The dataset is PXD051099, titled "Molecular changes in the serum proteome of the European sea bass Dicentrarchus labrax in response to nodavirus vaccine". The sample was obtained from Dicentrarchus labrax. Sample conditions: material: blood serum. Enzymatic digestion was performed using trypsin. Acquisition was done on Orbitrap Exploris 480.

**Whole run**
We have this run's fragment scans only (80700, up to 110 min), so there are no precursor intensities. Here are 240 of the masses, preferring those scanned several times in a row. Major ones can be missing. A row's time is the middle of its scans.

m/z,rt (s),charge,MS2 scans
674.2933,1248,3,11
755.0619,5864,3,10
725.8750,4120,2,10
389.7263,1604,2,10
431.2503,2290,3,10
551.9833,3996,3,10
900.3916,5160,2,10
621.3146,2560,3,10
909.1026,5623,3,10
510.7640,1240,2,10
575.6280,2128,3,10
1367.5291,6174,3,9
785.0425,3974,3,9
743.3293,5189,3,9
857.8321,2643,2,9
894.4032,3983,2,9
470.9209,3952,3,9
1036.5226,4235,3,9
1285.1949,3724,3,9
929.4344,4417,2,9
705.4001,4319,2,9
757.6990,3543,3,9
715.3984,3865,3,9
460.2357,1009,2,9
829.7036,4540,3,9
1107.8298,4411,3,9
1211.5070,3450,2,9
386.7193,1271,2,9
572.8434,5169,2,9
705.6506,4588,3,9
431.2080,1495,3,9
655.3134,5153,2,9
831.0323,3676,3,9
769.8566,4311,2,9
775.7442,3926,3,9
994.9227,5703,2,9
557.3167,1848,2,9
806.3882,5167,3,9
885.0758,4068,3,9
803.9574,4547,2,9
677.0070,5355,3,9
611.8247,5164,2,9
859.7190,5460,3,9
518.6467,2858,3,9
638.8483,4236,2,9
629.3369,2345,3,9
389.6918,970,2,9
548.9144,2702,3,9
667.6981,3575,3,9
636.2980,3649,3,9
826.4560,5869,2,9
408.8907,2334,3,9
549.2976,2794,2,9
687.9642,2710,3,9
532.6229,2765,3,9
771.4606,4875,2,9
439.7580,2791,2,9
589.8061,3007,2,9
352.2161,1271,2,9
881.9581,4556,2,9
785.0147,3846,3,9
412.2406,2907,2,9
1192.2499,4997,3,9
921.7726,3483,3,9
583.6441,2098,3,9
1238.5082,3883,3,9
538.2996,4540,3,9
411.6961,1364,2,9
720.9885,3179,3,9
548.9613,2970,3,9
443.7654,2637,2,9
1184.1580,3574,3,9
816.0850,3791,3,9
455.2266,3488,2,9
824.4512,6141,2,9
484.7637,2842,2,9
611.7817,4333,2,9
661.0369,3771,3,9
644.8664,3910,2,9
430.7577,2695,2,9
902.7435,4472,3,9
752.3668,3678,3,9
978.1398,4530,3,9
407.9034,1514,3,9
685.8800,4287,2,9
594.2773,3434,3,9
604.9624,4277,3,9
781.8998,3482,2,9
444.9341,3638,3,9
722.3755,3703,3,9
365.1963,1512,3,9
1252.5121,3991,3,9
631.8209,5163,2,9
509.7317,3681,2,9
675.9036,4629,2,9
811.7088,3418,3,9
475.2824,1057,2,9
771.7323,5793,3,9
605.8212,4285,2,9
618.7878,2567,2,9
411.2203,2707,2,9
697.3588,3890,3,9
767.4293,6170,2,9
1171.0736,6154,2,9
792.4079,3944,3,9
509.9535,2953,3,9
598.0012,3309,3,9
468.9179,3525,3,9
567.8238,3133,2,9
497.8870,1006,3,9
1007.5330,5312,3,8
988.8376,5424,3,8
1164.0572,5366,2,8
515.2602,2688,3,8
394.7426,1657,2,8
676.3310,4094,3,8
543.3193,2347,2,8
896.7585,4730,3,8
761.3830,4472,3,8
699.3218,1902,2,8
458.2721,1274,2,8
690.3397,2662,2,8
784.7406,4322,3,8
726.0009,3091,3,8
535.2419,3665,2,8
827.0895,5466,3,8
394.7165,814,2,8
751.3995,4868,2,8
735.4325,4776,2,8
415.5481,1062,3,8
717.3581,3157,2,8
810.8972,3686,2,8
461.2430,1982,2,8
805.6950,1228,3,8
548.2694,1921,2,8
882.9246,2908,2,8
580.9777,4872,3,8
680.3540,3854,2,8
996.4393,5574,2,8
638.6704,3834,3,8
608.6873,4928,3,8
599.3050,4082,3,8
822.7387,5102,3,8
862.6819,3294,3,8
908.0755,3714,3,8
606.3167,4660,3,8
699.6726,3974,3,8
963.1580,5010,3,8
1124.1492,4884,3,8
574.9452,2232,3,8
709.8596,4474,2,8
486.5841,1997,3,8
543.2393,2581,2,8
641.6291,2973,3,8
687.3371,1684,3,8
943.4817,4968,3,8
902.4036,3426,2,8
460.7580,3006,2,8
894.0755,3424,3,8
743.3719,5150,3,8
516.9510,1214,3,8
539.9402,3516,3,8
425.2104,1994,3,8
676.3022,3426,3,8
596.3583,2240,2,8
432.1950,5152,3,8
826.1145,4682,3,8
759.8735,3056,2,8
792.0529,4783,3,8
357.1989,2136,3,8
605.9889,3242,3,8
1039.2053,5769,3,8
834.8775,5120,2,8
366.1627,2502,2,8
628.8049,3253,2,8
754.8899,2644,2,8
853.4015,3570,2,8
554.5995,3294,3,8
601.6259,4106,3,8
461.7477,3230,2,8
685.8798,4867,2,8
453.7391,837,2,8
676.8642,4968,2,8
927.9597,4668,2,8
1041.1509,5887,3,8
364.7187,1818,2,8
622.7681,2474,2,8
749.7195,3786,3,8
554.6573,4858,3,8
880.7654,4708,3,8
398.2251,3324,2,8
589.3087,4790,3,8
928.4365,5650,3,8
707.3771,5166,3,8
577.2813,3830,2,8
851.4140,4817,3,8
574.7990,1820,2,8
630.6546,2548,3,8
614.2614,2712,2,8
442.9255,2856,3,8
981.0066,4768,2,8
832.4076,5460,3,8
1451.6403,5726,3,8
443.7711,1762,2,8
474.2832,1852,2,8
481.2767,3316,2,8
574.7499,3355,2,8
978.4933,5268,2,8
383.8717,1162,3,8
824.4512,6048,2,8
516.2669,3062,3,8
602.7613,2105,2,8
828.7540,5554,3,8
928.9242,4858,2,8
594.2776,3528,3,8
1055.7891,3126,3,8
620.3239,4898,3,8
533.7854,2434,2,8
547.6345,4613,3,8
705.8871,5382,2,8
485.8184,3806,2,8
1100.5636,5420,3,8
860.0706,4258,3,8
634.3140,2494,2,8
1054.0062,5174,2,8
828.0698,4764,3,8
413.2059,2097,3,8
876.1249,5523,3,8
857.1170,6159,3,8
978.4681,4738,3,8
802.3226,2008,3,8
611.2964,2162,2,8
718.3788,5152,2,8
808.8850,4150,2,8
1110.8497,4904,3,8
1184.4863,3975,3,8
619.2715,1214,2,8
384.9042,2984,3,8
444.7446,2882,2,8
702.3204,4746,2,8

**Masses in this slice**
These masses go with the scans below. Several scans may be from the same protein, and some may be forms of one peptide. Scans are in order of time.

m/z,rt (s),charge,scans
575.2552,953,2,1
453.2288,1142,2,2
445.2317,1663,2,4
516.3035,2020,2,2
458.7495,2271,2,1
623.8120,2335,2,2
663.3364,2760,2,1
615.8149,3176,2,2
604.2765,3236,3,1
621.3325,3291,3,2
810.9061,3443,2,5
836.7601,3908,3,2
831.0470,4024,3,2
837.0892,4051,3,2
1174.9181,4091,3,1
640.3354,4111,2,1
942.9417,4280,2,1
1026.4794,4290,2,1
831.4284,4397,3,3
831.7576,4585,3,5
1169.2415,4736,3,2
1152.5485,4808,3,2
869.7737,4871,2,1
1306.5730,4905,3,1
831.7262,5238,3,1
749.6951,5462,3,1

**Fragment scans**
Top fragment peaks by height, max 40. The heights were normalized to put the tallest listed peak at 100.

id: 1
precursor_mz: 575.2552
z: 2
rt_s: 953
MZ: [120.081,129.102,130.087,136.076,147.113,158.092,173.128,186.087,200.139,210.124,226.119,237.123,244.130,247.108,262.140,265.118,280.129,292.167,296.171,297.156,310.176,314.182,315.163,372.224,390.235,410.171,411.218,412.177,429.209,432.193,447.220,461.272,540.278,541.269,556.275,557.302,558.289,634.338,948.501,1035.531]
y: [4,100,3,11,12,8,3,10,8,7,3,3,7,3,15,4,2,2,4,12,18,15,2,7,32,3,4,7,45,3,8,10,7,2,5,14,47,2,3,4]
Candidate: GTAGPC(+57.02)C(+57.02)TPTK
Conf.: low
Matched peaks:
129.10: y1-H2O
130.09: y1-NH3
147.11: y1
432.19: y7++

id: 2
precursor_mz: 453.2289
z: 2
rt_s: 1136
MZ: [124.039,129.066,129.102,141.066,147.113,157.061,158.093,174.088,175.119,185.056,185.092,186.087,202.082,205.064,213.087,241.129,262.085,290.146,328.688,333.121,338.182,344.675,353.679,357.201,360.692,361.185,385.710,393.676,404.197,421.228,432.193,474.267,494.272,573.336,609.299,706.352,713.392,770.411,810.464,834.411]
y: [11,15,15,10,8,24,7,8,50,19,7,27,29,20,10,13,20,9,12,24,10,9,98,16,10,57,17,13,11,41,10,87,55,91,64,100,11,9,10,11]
Candidate: AGGM(+15.99)VIADR
Conf.: very high
Matched peaks:
129.07: b2
158.09: a3
175.12: y1
186.09: b3
262.09: int. GGM(+15.99)
290.15: y2
328.69: y6-CH4SO++
333.12: b4
360.69: y6++
361.19: y3
404.20: a5
421.23: parent-CH4SO++
432.19: b5
474.27: y4
573.34: y5
713.39: y7-CH4SO
770.41: y8-CH4SO
834.41: y8

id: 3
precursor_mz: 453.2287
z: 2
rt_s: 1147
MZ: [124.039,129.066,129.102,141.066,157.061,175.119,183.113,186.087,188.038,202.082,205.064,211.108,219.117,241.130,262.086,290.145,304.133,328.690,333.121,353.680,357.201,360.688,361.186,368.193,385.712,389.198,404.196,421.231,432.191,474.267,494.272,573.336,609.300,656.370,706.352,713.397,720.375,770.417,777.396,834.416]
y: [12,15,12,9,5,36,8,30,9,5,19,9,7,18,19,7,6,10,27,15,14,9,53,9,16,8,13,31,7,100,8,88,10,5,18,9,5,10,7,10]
Same precursor as scan 2 and at about the same time. Shared peaks include scan 2's b5, y1, y2, y3, y4, y5, y6++ and y8.
Candidate: AGGM(+15.99)VIADR
Conf.: very high
Matched peaks:
129.07: b2
175.12: y1
186.09: b3
205.06: int. GM(+15.99)
262.09: int. GGM(+15.99)
290.15: y2
304.13: int. GM(+15.99)V
328.69: y6-CH4SO++
333.12: b4
357.20: y7-CH4SO++
360.69: y6++
361.19: y3
368.19: b5-CH4SO
389.20: y7++
404.20: a5
421.23: parent-CH4SO++
432.19: b5
474.27: y4
573.34: y5
656.37: y6-CH4SO
713.40: y7-CH4SO
720.38: y6
770.42: y8-CH4SO
777.40: y7
834.42: y8

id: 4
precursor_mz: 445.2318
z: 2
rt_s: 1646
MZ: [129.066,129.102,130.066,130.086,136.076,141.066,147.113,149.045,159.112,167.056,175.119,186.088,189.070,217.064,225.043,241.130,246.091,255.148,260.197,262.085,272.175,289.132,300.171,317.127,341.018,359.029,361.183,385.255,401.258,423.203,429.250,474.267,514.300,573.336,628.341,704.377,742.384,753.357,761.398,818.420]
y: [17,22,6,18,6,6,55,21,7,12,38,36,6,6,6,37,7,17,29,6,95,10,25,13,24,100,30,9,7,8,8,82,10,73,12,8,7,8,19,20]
Relative to scan 3, the neutral mass is about 15.99 Da lighter. Recurring here: that scan's b2, b3, y1, y3, y4 and y5. Shifted by that mass: scan 3's b4 to 317.13, y6 to 704.38, y7 to 761.40, y8 to 818.42.
Candidate: AGGMVIADR
Conf.: very high
Matched peaks:
129.07: b2
175.12: y1
186.09: b3
246.09: int. GGM
289.13: a4
317.13: b4
361.18: y3
474.27: y4
573.34: y5
704.38: y6
761.40: y7
818.42: y8

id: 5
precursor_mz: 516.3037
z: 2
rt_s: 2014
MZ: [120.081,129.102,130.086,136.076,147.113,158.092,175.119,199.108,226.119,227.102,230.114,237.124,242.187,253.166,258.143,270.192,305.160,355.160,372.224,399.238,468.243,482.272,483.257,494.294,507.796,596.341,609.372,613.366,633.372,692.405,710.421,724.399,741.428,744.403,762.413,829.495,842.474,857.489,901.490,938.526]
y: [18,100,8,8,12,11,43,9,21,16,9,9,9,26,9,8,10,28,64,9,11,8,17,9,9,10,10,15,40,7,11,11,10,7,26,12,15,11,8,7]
Candidate: LREPITFR
Conf.: very high
Matched peaks:
120.08: imm(F)
158.09: y1-NH3
175.12: y1
253.17: b2-NH3
270.19: b2
305.16: y2-NH3
399.24: b3
609.37: b5
633.37: y5
692.41: b6-H2O
710.42: b6
744.40: y6-H2O
762.41: y6
829.50: a7
857.49: b7
901.49: y7-NH3

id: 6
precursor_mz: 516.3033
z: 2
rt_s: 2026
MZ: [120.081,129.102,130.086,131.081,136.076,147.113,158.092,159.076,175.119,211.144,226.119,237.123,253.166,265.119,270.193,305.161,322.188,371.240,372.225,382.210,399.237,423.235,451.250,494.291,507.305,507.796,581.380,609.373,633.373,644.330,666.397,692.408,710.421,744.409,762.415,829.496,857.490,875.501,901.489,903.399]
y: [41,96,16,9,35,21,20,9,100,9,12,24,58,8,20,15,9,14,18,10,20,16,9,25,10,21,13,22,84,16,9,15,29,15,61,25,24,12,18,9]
The same precursor as scan 5 and at about the same time. The peaks in common include that scan's b2, b3, b5, b6, b7, y1, y5 and y6.
Candidate: LREPITFR
Conf.: very high
Matched peaks:
120.08: imm(F)
158.09: y1-NH3
175.12: y1
211.14: int. PI
253.17: b2-NH3
270.19: b2
305.16: y2-NH3
322.19: y2
371.24: a3
382.21: b3-NH3
399.24: b3
423.24: y3
451.25: y7-NH3++
507.80: parent-NH3++
581.38: a5
609.37: b5
633.37: y5
692.41: b6-H2O
710.42: b6
744.41: y6-H2O
762.42: y6
829.50: a7
857.49: b7
901.49: y7-NH3

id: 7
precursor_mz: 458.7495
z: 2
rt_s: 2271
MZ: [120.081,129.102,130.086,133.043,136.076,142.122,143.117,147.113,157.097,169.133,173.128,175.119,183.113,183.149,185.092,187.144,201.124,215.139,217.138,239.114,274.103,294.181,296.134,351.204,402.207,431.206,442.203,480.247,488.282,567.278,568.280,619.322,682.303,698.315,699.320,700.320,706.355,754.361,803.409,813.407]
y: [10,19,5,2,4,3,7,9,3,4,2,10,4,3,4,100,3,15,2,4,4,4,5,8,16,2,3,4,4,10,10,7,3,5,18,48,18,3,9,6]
Candidate: IPSMVVDR
Conf.: very high
Matched peaks:
175.12: y1
183.15: a2
402.21: y7++
488.28: y4
619.32: y5
706.36: y6
803.41: y7

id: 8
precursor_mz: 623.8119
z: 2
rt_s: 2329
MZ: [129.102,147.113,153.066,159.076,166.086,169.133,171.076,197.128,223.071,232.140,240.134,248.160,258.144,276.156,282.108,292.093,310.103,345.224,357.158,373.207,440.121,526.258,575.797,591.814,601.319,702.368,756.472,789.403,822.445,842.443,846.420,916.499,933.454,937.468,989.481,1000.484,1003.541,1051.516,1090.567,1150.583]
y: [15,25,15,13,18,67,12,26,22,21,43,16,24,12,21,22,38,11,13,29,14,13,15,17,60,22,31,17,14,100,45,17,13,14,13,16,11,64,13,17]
Candidate: ASVM(+15.99)PVC(+57.02)LPEK
Conf.: very high
Matched peaks:
129.10: y1-H2O
147.11: y1
159.08: b2
240.13: b3-H2O
258.14: b3
276.16: y2
357.16: int. PVC(+57.02)
373.21: y3
591.81: parent-CH4SO++
842.44: y7
989.48: y8

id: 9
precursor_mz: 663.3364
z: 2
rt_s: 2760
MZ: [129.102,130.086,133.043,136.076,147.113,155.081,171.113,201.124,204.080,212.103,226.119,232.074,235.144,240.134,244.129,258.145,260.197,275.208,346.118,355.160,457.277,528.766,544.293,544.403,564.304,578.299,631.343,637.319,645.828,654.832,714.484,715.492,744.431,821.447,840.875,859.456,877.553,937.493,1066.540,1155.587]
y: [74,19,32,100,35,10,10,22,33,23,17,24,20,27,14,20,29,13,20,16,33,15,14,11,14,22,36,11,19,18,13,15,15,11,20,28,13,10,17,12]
Candidate: none found

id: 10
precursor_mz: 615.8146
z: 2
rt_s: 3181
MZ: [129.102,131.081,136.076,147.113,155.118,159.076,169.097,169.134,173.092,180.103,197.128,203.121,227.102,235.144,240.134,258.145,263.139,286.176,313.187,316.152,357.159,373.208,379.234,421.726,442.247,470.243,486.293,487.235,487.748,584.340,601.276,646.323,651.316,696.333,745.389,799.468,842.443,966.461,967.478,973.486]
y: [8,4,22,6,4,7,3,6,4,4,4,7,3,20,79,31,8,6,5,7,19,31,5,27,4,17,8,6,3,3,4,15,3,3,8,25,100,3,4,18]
Relative to scan 8, this peptide measures about 15.99 Da lighter. The peaks in common include that scan's b2, b3, y1, y3 and y7. Shifted by that mass: that scan's y8 to 973.49.
Candidate: ASVMPVC(+57.02)LPEK
Conf.: very high
Matched peaks:
129.10: y1-H2O
131.08: a2
147.11: y1
159.08: b2
169.13: int. PV-CO
197.13: int. PV
227.10: int. PE
240.13: b3-H2O
258.15: b3
357.16: int. PVC(+57.02)
373.21: y3
421.73: y7++
470.24: int. PVC(+57.02)L
486.29: y4
646.32: y5
745.39: y6
842.44: y7
973.49: y8

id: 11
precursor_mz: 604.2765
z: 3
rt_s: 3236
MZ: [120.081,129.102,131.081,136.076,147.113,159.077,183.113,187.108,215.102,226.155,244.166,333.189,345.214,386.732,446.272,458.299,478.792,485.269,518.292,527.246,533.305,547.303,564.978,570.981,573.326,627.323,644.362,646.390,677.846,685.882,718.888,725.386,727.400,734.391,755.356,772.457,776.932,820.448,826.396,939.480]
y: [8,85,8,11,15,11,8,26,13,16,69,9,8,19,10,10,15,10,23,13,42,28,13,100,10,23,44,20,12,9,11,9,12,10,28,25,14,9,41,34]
Candidate: not identified

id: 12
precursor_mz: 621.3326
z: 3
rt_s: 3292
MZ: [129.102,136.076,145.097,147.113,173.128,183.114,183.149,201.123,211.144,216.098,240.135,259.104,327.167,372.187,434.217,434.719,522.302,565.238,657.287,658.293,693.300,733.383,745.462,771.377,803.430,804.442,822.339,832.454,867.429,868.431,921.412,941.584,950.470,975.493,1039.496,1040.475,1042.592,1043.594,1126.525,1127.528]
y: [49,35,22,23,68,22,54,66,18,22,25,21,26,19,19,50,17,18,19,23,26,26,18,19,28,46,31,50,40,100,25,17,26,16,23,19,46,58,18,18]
Candidate: LKYVQLPVVEQETC(+57.02)R
Conf.: high
Matched peaks:
136.08: imm(Y)
565.24: y4
693.30: y5
745.46: b6
822.34: y6
921.41: y7
941.58: b8

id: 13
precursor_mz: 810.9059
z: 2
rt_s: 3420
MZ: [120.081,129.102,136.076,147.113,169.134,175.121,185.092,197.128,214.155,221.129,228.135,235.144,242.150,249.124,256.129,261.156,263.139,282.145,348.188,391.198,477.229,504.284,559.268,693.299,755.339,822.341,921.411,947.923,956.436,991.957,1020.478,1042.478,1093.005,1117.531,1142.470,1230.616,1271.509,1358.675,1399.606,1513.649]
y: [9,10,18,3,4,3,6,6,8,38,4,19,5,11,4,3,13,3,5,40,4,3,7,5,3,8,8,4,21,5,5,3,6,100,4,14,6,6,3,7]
Relative to scan 12, the neutral mass is about 241.18 Da lighter. The peaks in common include that scan's y5, y6 and y7. Shifted by that mass: that scan's b6 to 504.28 (b4 here).
Candidate: YVQLPVVEQETC(+57.02)R
Conf.: very high
Matched peaks:
136.08: imm(Y)
169.13: int. PV-CO
175.12: y1
197.13: int. PV
214.16: int. QL-CO
228.14: int. VQ
235.14: a2
242.15: int. QL
263.14: b2
391.20: b3
504.28: b4
559.27: y9++
693.30: y5
822.34: y6
921.41: y7
1020.48: y8
1117.53: y9
1230.62: y10
1358.68: y11
Likely interfering peptide: TFTTAPTTVNKEEEEFMESNK (3+), giving y1 147.11, b2 249.12, y2 261.16, y3 348.19, y4 477.23, y6 755.34, y9 1142.47, y10 1271.51, y11 1399.61, y12 1513.65

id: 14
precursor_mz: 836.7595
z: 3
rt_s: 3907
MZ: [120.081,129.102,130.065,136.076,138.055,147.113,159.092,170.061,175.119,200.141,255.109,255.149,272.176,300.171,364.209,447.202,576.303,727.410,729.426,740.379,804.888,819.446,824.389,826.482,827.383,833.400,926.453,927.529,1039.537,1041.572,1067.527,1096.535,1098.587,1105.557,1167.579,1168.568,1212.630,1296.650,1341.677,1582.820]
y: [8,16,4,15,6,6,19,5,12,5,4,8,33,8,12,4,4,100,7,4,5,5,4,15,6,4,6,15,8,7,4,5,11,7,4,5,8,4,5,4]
Candidate: WIM(+15.99)TAAHVLQENGNTVPNEVLR
Conf.: very high
Matched peaks:
159.09: imm(W)
175.12: y1
272.18: a2
300.17: b2
364.21: y6++
447.20: b3
727.41: y6
826.48: y7
827.38: b7
833.40: b15-NH3++
926.45: b8
927.53: y8
1039.54: b9
1041.57: y9
1096.54: y20-NH3++
1098.59: y10
1167.58: b10
1212.63: y11
1296.65: b11
1341.68: y12
1582.82: y14

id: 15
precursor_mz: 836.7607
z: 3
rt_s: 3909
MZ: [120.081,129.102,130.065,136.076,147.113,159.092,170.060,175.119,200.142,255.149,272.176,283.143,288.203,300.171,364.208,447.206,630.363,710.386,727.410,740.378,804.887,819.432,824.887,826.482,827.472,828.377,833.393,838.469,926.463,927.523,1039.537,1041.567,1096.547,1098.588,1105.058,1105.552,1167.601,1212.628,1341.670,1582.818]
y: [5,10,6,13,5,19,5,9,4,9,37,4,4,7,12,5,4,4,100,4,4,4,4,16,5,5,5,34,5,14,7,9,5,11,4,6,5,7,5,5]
Same precursor as scan 14 and at about the same time. The peaks in common include that scan's y6++, y7, y8, y9, y10, y11, y12 and y14.
Candidate: WIM(+15.99)TAAHVLQENGNTVPNEVLR
Conf.: very high
Matched peaks:
159.09: imm(W)
175.12: y1
272.18: a2
288.20: y2
300.17: b2
364.21: y6++
447.21: b3
630.36: y5
710.39: y6-NH3
727.41: y6
826.48: y7
833.39: b15-NH3++
926.46: b8
927.52: y8
1039.54: b9
1041.57: y9
1096.55: y20-NH3++
1098.59: y10
1105.06: y20++
1105.55: y20++ isotope
1167.60: b10
1212.63: y11
1341.67: y12
1582.82: y14

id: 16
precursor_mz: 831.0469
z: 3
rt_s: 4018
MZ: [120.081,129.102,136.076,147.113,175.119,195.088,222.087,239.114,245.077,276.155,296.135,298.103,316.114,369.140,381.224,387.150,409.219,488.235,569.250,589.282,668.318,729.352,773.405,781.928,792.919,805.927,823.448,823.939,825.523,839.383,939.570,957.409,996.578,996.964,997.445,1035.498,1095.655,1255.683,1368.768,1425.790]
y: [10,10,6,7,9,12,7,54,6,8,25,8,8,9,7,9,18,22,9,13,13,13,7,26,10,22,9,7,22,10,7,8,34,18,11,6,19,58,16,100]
Candidate: no reliable match

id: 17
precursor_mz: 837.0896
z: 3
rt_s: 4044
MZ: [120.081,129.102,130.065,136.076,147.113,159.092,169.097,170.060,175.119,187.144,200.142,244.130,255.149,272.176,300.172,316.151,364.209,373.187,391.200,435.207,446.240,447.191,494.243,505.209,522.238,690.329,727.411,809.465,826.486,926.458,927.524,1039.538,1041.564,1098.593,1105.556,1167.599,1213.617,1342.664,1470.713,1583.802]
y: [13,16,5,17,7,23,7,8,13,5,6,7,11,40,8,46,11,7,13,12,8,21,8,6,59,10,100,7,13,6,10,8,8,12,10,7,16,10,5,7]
Compared with scan 15, the neutral mass is about 0.99 Da heavier. The peaks in common include scan 15's b10, y1, y6, y6++, y7, y8, y9 and y10. Moved by the same mass, divided by the ion's charge: scan 15's y11 to 1213.62, y12 to 1342.66, y14 to 1583.80, y20++ to 1105.56.
Candidate: WIM(+15.99)TAAHVLQEN(+0.98)GNTVPNEVLR
Conf.: very high
Matched peaks:
159.09: imm(W)
175.12: y1
244.13: int. TAA
272.18: a2
300.17: b2
364.21: y6++
690.33: b6
727.41: y6
826.49: y7
926.46: b8
927.52: y8
1039.54: b9
1041.56: y9
1098.59: y10
1105.56: y20++
1167.60: b10
1213.62: y11
1342.66: y12
1470.71: y13
1583.80: y14

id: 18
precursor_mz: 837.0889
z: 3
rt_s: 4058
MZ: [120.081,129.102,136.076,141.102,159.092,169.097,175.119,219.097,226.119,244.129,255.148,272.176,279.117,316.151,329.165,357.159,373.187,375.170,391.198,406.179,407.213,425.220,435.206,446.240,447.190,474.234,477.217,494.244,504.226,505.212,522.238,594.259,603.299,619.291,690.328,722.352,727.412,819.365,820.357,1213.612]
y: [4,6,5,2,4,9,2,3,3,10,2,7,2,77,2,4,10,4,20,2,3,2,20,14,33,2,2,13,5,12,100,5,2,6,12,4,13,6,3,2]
Candidate: WIM(+15.99)TAAHVLQEN(+0.98)GNTVPNEVLR
Conf.: very low
Competing matches: W(+15.99)IMTAAHVLQEN(+0.98)GNTVPNEVLR (very low)
Matched peaks for the leading candidate:
159.09: imm(W)
175.12: y1
272.18: a2
619.29: b5
690.33: b6
727.41: y6
1213.61: y11

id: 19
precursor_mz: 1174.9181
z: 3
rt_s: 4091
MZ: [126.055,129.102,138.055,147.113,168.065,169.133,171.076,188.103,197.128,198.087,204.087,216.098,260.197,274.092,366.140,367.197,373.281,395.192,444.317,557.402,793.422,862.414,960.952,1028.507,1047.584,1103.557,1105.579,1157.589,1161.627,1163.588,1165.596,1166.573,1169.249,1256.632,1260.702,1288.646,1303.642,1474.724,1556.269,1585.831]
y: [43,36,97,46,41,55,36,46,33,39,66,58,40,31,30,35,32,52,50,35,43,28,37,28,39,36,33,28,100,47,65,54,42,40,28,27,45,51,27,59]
Candidate: QSPVYTASIHVHPEYNNPNNVNFNNDIALIK
Conf.: high
Matched peaks:
129.10: y1-H2O
147.11: y1
169.13: int. PV-CO
188.10: a2
197.13: int. PV
198.09: b2-H2O
216.10: b2
260.20: y2
373.28: y3
395.19: b4-NH3
444.32: y4
557.40: y5
793.42: y14++
960.95: b17-NH3++
1047.58: y9
1161.63: y10
1165.60: b11-H2O
1166.57: b11-NH3
1169.25: parent-NH3+++
1260.70: y11
1288.65: y22++
1303.64: b12-NH3
1474.72: y26++
1556.27: y27++
1585.83: y14

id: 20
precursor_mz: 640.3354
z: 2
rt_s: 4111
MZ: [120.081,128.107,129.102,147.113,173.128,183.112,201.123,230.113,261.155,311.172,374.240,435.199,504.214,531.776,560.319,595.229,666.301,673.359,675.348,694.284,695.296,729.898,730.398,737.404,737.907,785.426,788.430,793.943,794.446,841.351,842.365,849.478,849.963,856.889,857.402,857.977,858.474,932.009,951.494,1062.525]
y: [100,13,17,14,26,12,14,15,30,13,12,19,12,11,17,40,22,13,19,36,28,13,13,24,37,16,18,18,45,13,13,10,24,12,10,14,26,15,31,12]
Candidate: VTQYLDWINK
Conf.: very high
Matched peaks:
129.10: y1-H2O
147.11: y1
173.13: a2
183.11: b2-H2O
201.12: b2
261.16: y2
311.17: b3-H2O
374.24: y3
560.32: y4
675.35: y5
788.43: y6
951.49: y7
1062.53: y8-NH3

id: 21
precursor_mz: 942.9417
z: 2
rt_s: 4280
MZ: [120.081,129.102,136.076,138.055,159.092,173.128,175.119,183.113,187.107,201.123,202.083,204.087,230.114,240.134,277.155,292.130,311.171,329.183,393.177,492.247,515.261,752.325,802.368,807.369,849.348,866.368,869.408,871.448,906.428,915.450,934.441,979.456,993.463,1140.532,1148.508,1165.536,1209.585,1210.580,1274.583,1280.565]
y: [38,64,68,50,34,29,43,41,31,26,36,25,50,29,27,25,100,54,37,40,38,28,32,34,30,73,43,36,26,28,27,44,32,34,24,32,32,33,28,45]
Against scan 20, the neutral mass is about 605.21 Da heavier. Shared peaks include scan 20's b2. Shifted by that mass: scan 20's y1 to 752.33 (y6 here), y2 to 866.37 (y7 here), y3 to 979.46 (y8 here), y4 to 1165.54 (y9 here), y5 to 1280.57 (y10 here).
Candidate: VTQYLDWINKTM(+15.99)QDN
Conf.: very high
Matched peaks:
136.08: imm(Y)
159.09: imm(W)
173.13: a2
183.11: b2-H2O
201.12: b2
230.11: int. TQ
277.16: int. YL
292.13: int. QY
311.17: b3-H2O
329.18: b3
393.18: int. TQY
492.25: b4
752.33: y6
802.37: y7-CH4SO
849.35: y7-NH3
866.37: y7
906.43: b7
915.45: y8-CH4SO
934.44: parent-NH3++
979.46: y8
1148.51: y9-NH3
1165.54: y9
1280.57: y10
Likely interfering peptide: VTGASESLFSVYEPQDR (2+), giving y1 175.12, y4 515.26, y6 807.37, y8 993.46, y9 1140.53

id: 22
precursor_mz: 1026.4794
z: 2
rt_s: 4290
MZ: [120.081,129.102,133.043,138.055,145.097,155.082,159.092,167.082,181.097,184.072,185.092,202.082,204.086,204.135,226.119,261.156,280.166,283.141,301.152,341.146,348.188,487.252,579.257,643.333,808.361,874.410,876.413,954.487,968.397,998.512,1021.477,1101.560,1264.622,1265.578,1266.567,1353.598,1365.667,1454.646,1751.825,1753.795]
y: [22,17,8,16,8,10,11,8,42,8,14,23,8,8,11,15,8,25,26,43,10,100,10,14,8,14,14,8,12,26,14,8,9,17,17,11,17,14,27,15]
Candidate: NSVPSLTSNMFC(+57.02)AGVPEGGK
Conf.: very high
Matched peaks:
120.08: imm(F)
129.10: y1-H2O
133.04: imm(C(cam))
167.08: int. PS-H2O
184.07: b2-H2O
185.09: int. PS
202.08: b2
204.14: y2
261.16: y3
283.14: b3-H2O
301.15: b3
341.15: int. PEGG
487.25: y5
643.33: y7
874.41: y9
876.41: y17++
1021.48: y10
1266.57: y12
1353.60: y13
1454.65: y14
1751.83: y17

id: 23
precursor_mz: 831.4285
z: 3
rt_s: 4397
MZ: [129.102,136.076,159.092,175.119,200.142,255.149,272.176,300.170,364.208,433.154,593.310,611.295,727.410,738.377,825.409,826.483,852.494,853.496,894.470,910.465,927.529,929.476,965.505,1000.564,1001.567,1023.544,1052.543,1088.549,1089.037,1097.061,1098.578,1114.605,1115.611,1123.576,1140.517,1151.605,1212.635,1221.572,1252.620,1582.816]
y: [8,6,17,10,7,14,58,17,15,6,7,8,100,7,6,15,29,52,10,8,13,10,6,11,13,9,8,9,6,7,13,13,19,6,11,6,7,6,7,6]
Against scan 14, the neutral mass is about 15.99 Da lighter. Recurring here: scan 14's y1, y6, y6++, y7, y8, y10, y11 and y14. Moved by the same mass: that scan's b8 to 910.47, b9 to 1023.54, b10 to 1151.61.
Candidate: WIMTAAHVLQENGNTVPNEVLR
Conf.: high
Matched peaks:
159.09: imm(W)
175.12: y1
272.18: a2
300.17: b2
364.21: y6++
727.41: y6
826.48: y7
910.47: b8
927.53: y8
1023.54: b9
1088.55: y20-NH3++
1097.06: y20++
1098.58: y10
1151.61: b10
1212.64: y11
1582.82: y14
Likely interfering peptide: HASTVELSEEGVEASATTVVTSMR (3+), giving y5 593.31, b7 738.38, b8 825.41, y8 894.47, y9 965.51, y10 1052.54, y11 1123.58, b11 1140.52, y12 1252.62

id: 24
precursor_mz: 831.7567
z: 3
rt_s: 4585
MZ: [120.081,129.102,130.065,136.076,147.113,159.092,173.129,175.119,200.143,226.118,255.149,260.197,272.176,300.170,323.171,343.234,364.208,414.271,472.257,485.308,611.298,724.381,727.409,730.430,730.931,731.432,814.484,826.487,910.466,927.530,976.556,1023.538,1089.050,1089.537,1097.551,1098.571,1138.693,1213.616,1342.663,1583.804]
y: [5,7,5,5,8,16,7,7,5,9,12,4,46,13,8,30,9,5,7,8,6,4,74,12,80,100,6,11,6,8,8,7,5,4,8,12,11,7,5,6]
Relative to scan 23, the neutral mass is about 0.98 Da heavier. The peaks in common include that scan's b2, b8, b9, y1, y6, y6++, y7 and y8. Moved by the same mass, divided by the ion's charge: that scan's y11 to 1213.62, y14 to 1583.80, y20++ to 1097.55.
Candidate: WIMTAAHVLQEN(+0.98)GNTVPNEVLR
Conf.: moderate
Competing matches: WIMTAAHVLQENGN(+0.98)TVPNEVLR (very low)
Matched peaks for the leading candidate:
159.09: imm(W)
175.12: y1
272.18: a2
300.17: b2
364.21: y6++
727.41: y6
826.49: y7
910.47: b8
927.53: y8
1023.54: b9
1097.55: y20++
1213.62: y11
1342.66: y12
1583.80: y14

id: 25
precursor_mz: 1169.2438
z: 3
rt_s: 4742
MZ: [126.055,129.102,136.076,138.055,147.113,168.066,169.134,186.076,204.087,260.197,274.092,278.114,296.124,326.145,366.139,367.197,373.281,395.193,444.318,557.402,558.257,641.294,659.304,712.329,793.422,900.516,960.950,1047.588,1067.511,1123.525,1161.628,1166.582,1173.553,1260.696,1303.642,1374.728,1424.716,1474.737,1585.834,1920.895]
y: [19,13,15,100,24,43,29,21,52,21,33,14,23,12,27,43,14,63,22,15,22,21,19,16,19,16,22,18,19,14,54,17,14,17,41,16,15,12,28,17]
Against scan 19, this peptide measures about 17.02 Da lighter. The peaks in common include scan 19's y4, y5, y9, y10, y11, y14, y14++ and y26++.
Candidate: (-17.03)-QSPVYTASIHVHPEYNNPNNVNFNNDIALIK
Conf.: very high
Matched peaks:
129.10: y1-H2O
136.08: imm(Y)
147.11: y1
260.20: y2
278.11: b3-H2O
296.12: b3
326.15: int. NNP
367.20: a4
373.28: y3
395.19: b4
444.32: y4
557.40: y5
558.26: b5
641.29: b6-H2O
659.30: b6
712.33: b7-H2O
793.42: y14++
900.52: y8
960.95: b17++
1047.59: y9
1067.51: b10
1123.53: b20++
1161.63: y10
1166.58: b11
1260.70: y11
1303.64: b12
1374.73: y12
1474.74: y26++
1585.83: y14
1920.90: b17

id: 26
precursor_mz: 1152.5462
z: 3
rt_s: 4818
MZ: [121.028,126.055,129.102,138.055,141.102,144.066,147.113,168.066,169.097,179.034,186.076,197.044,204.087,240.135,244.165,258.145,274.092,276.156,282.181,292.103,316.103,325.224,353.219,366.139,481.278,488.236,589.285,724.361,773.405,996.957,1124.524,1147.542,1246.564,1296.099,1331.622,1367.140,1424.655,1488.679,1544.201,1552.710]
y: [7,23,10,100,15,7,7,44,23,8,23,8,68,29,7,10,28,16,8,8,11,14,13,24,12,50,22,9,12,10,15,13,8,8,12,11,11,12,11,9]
Candidate: no confident match

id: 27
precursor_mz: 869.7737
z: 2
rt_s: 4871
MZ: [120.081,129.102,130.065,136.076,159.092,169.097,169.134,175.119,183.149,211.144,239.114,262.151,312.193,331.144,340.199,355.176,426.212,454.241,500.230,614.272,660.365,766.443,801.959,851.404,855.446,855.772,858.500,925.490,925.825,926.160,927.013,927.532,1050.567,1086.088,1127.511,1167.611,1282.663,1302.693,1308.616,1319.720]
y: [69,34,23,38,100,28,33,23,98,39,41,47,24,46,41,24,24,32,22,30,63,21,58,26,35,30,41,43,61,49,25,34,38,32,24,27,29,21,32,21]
Candidate: not identified

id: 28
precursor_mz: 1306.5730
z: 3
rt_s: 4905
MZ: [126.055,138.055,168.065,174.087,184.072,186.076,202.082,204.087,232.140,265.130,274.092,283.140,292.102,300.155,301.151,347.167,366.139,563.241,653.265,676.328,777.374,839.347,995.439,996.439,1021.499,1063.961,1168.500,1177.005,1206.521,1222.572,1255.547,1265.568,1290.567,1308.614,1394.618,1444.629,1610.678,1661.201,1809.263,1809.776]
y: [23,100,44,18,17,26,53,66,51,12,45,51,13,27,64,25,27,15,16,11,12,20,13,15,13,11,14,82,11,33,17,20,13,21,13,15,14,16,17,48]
Candidate: NSVPSLTSNMFC(+57.02)AGVPEGGKDSC(+57.02)QGDSGGPFTLTDDGR
Conf.: high
Matched peaks:
174.09: y3++
184.07: b2-H2O
202.08: b2
232.14: y2
283.14: b3-H2O
301.15: b3
347.17: y3
563.24: y5
676.33: y6
777.37: y7
1021.50: y9
1063.96: y21++
1168.50: y23-NH3++
1177.01: y23++
1206.52: y35+++
1222.57: y12
1290.57: y26++
1394.62: y14

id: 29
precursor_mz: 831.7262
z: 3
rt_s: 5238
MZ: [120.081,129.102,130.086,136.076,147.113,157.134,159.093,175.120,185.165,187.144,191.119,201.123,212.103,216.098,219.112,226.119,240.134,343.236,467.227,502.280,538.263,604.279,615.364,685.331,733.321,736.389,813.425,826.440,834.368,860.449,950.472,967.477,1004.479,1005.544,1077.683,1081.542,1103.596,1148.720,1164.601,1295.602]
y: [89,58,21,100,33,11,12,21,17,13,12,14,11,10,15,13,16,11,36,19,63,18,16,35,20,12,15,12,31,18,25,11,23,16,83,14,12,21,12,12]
Candidate: GATYVTGM(+15.99)MGLVSGFGLTESNNNR as its M+1 isotope
Conf.: low
Competing matches: GATYVTGMM(+15.99)GLVSGFGLTESNNNR as its M+1 isotope (low)
Matched peaks for the leading candidate:
120.08: imm(F)
136.08: imm(Y)
175.12: y1
212.10: b3-H2O
604.28: y5
733.32: y6
834.37: y7
1004.48: y9
1295.60: y12

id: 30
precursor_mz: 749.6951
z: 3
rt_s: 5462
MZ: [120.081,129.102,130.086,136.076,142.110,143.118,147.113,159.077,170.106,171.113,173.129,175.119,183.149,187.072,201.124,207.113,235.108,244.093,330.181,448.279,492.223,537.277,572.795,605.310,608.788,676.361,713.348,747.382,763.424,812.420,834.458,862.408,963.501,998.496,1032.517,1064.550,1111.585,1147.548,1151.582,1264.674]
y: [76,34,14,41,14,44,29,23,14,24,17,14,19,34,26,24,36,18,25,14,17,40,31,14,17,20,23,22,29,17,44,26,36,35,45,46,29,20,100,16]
Candidate: none found
Seems to contain ions of: FSISTEASLDSTLK (2+), giving y1 147.11, b2 235.11, y4 448.28, y7 763.42, y8 834.46, y9 963.50, y10 1064.55, y11 1151.58

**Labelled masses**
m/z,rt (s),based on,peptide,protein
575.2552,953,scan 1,GTAGPC(+57.02)C(+57.02)TPTK (uncertain),"mstnb, if the peptide is right"
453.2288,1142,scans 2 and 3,AGGM(+15.99)VIADR,Vitamin K-dependent protein C (A0A8C4GQZ9)
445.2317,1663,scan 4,AGGMVIADR,Vitamin K-dependent protein C (A0A8C4GQZ9)
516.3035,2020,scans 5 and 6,LREPITFR,Vitamin K-dependent protein C (A0A8C4GQZ9)
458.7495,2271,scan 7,IPSMVVDR,mstnb
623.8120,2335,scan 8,ASVM(+15.99)PVC(+57.02)LPEK,Vitamin K-dependent protein C (A0A8C4GQZ9)
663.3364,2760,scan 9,unknown,-
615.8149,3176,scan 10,ASVMPVC(+57.02)LPEK,Vitamin K-dependent protein C (A0A8C4GQZ9)
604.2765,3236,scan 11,unknown,-
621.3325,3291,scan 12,LKYVQLPVVEQETC(+57.02)R,Vitamin K-dependent protein C (A0A8C4GQZ9)
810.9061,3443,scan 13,YVQLPVVEQETC(+57.02)R,Vitamin K-dependent protein C (A0A8C4GQZ9)
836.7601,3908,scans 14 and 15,WIM(+15.99)TAAHVLQENGNTVPNEVLR,Vitamin K-dependent protein C (A0A8C4GQZ9)
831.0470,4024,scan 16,unknown,-
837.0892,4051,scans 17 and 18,WIM(+15.99)TAAHVLQEN(+0.98)GNTVPNEVLR,Vitamin K-dependent protein C (A0A8C4GQZ9)
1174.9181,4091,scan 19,QSPVYTASIHVHPEYNNPNNVNFNNDIALIK,Vitamin K-dependent protein C (A0A8C4GQZ9)
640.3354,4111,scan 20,VTQYLDWINK,Vitamin K-dependent protein C (A0A8C4GQZ9)
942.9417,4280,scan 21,VTQYLDWINKTM(+15.99)QDN,Vitamin K-dependent protein C (A0A8C4GQZ9)
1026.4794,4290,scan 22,NSVPSLTSNMFC(+57.02)AGVPEGGK,Vitamin K-dependent protein C (A0A8C4GQZ9)
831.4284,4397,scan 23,WIMTAAHVLQENGNTVPNEVLR,Vitamin K-dependent protein C (A0A8C4GQZ9)
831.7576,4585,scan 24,WIMTAAHVLQEN(+0.98)GNTVPNEVLR (site uncertain),Vitamin K-dependent protein C (A0A8C4GQZ9)
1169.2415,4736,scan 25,(-17.03)-QSPVYTASIHVHPEYNNPNNVNFNNDIALIK,Vitamin K-dependent protein C (A0A8C4GQZ9)
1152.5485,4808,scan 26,unknown,-
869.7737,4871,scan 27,unknown,-
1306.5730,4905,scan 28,NSVPSLTSNMFC(+57.02)AGVPEGGKDSC(+57.02)QGDSGGPFTLTDDGR,Vitamin K-dependent protein C (A0A8C4GQZ9)
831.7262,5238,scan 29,GATYVTGM(+15.99)MGLVSGFGLTESNNNR as its M+1 isotope (site uncertain),Vitamin K-dependent protein C (A0A8C4GQZ9)
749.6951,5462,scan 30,unknown,-

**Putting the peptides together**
- Scans 2, 3, 4, 5, 6, 8, 10, 12, 13, 14, 15, 17, 19, 20, 21, 22, 23, 24, 25, 28 and 29: 12 peptides of Vitamin K-dependent protein C (A0A8C4GQZ9). These scans cover residues 820-850, 856-929, 935-949, 960-997 and 1022-1036 of its 1036 residues. Scan 18 may belong here too.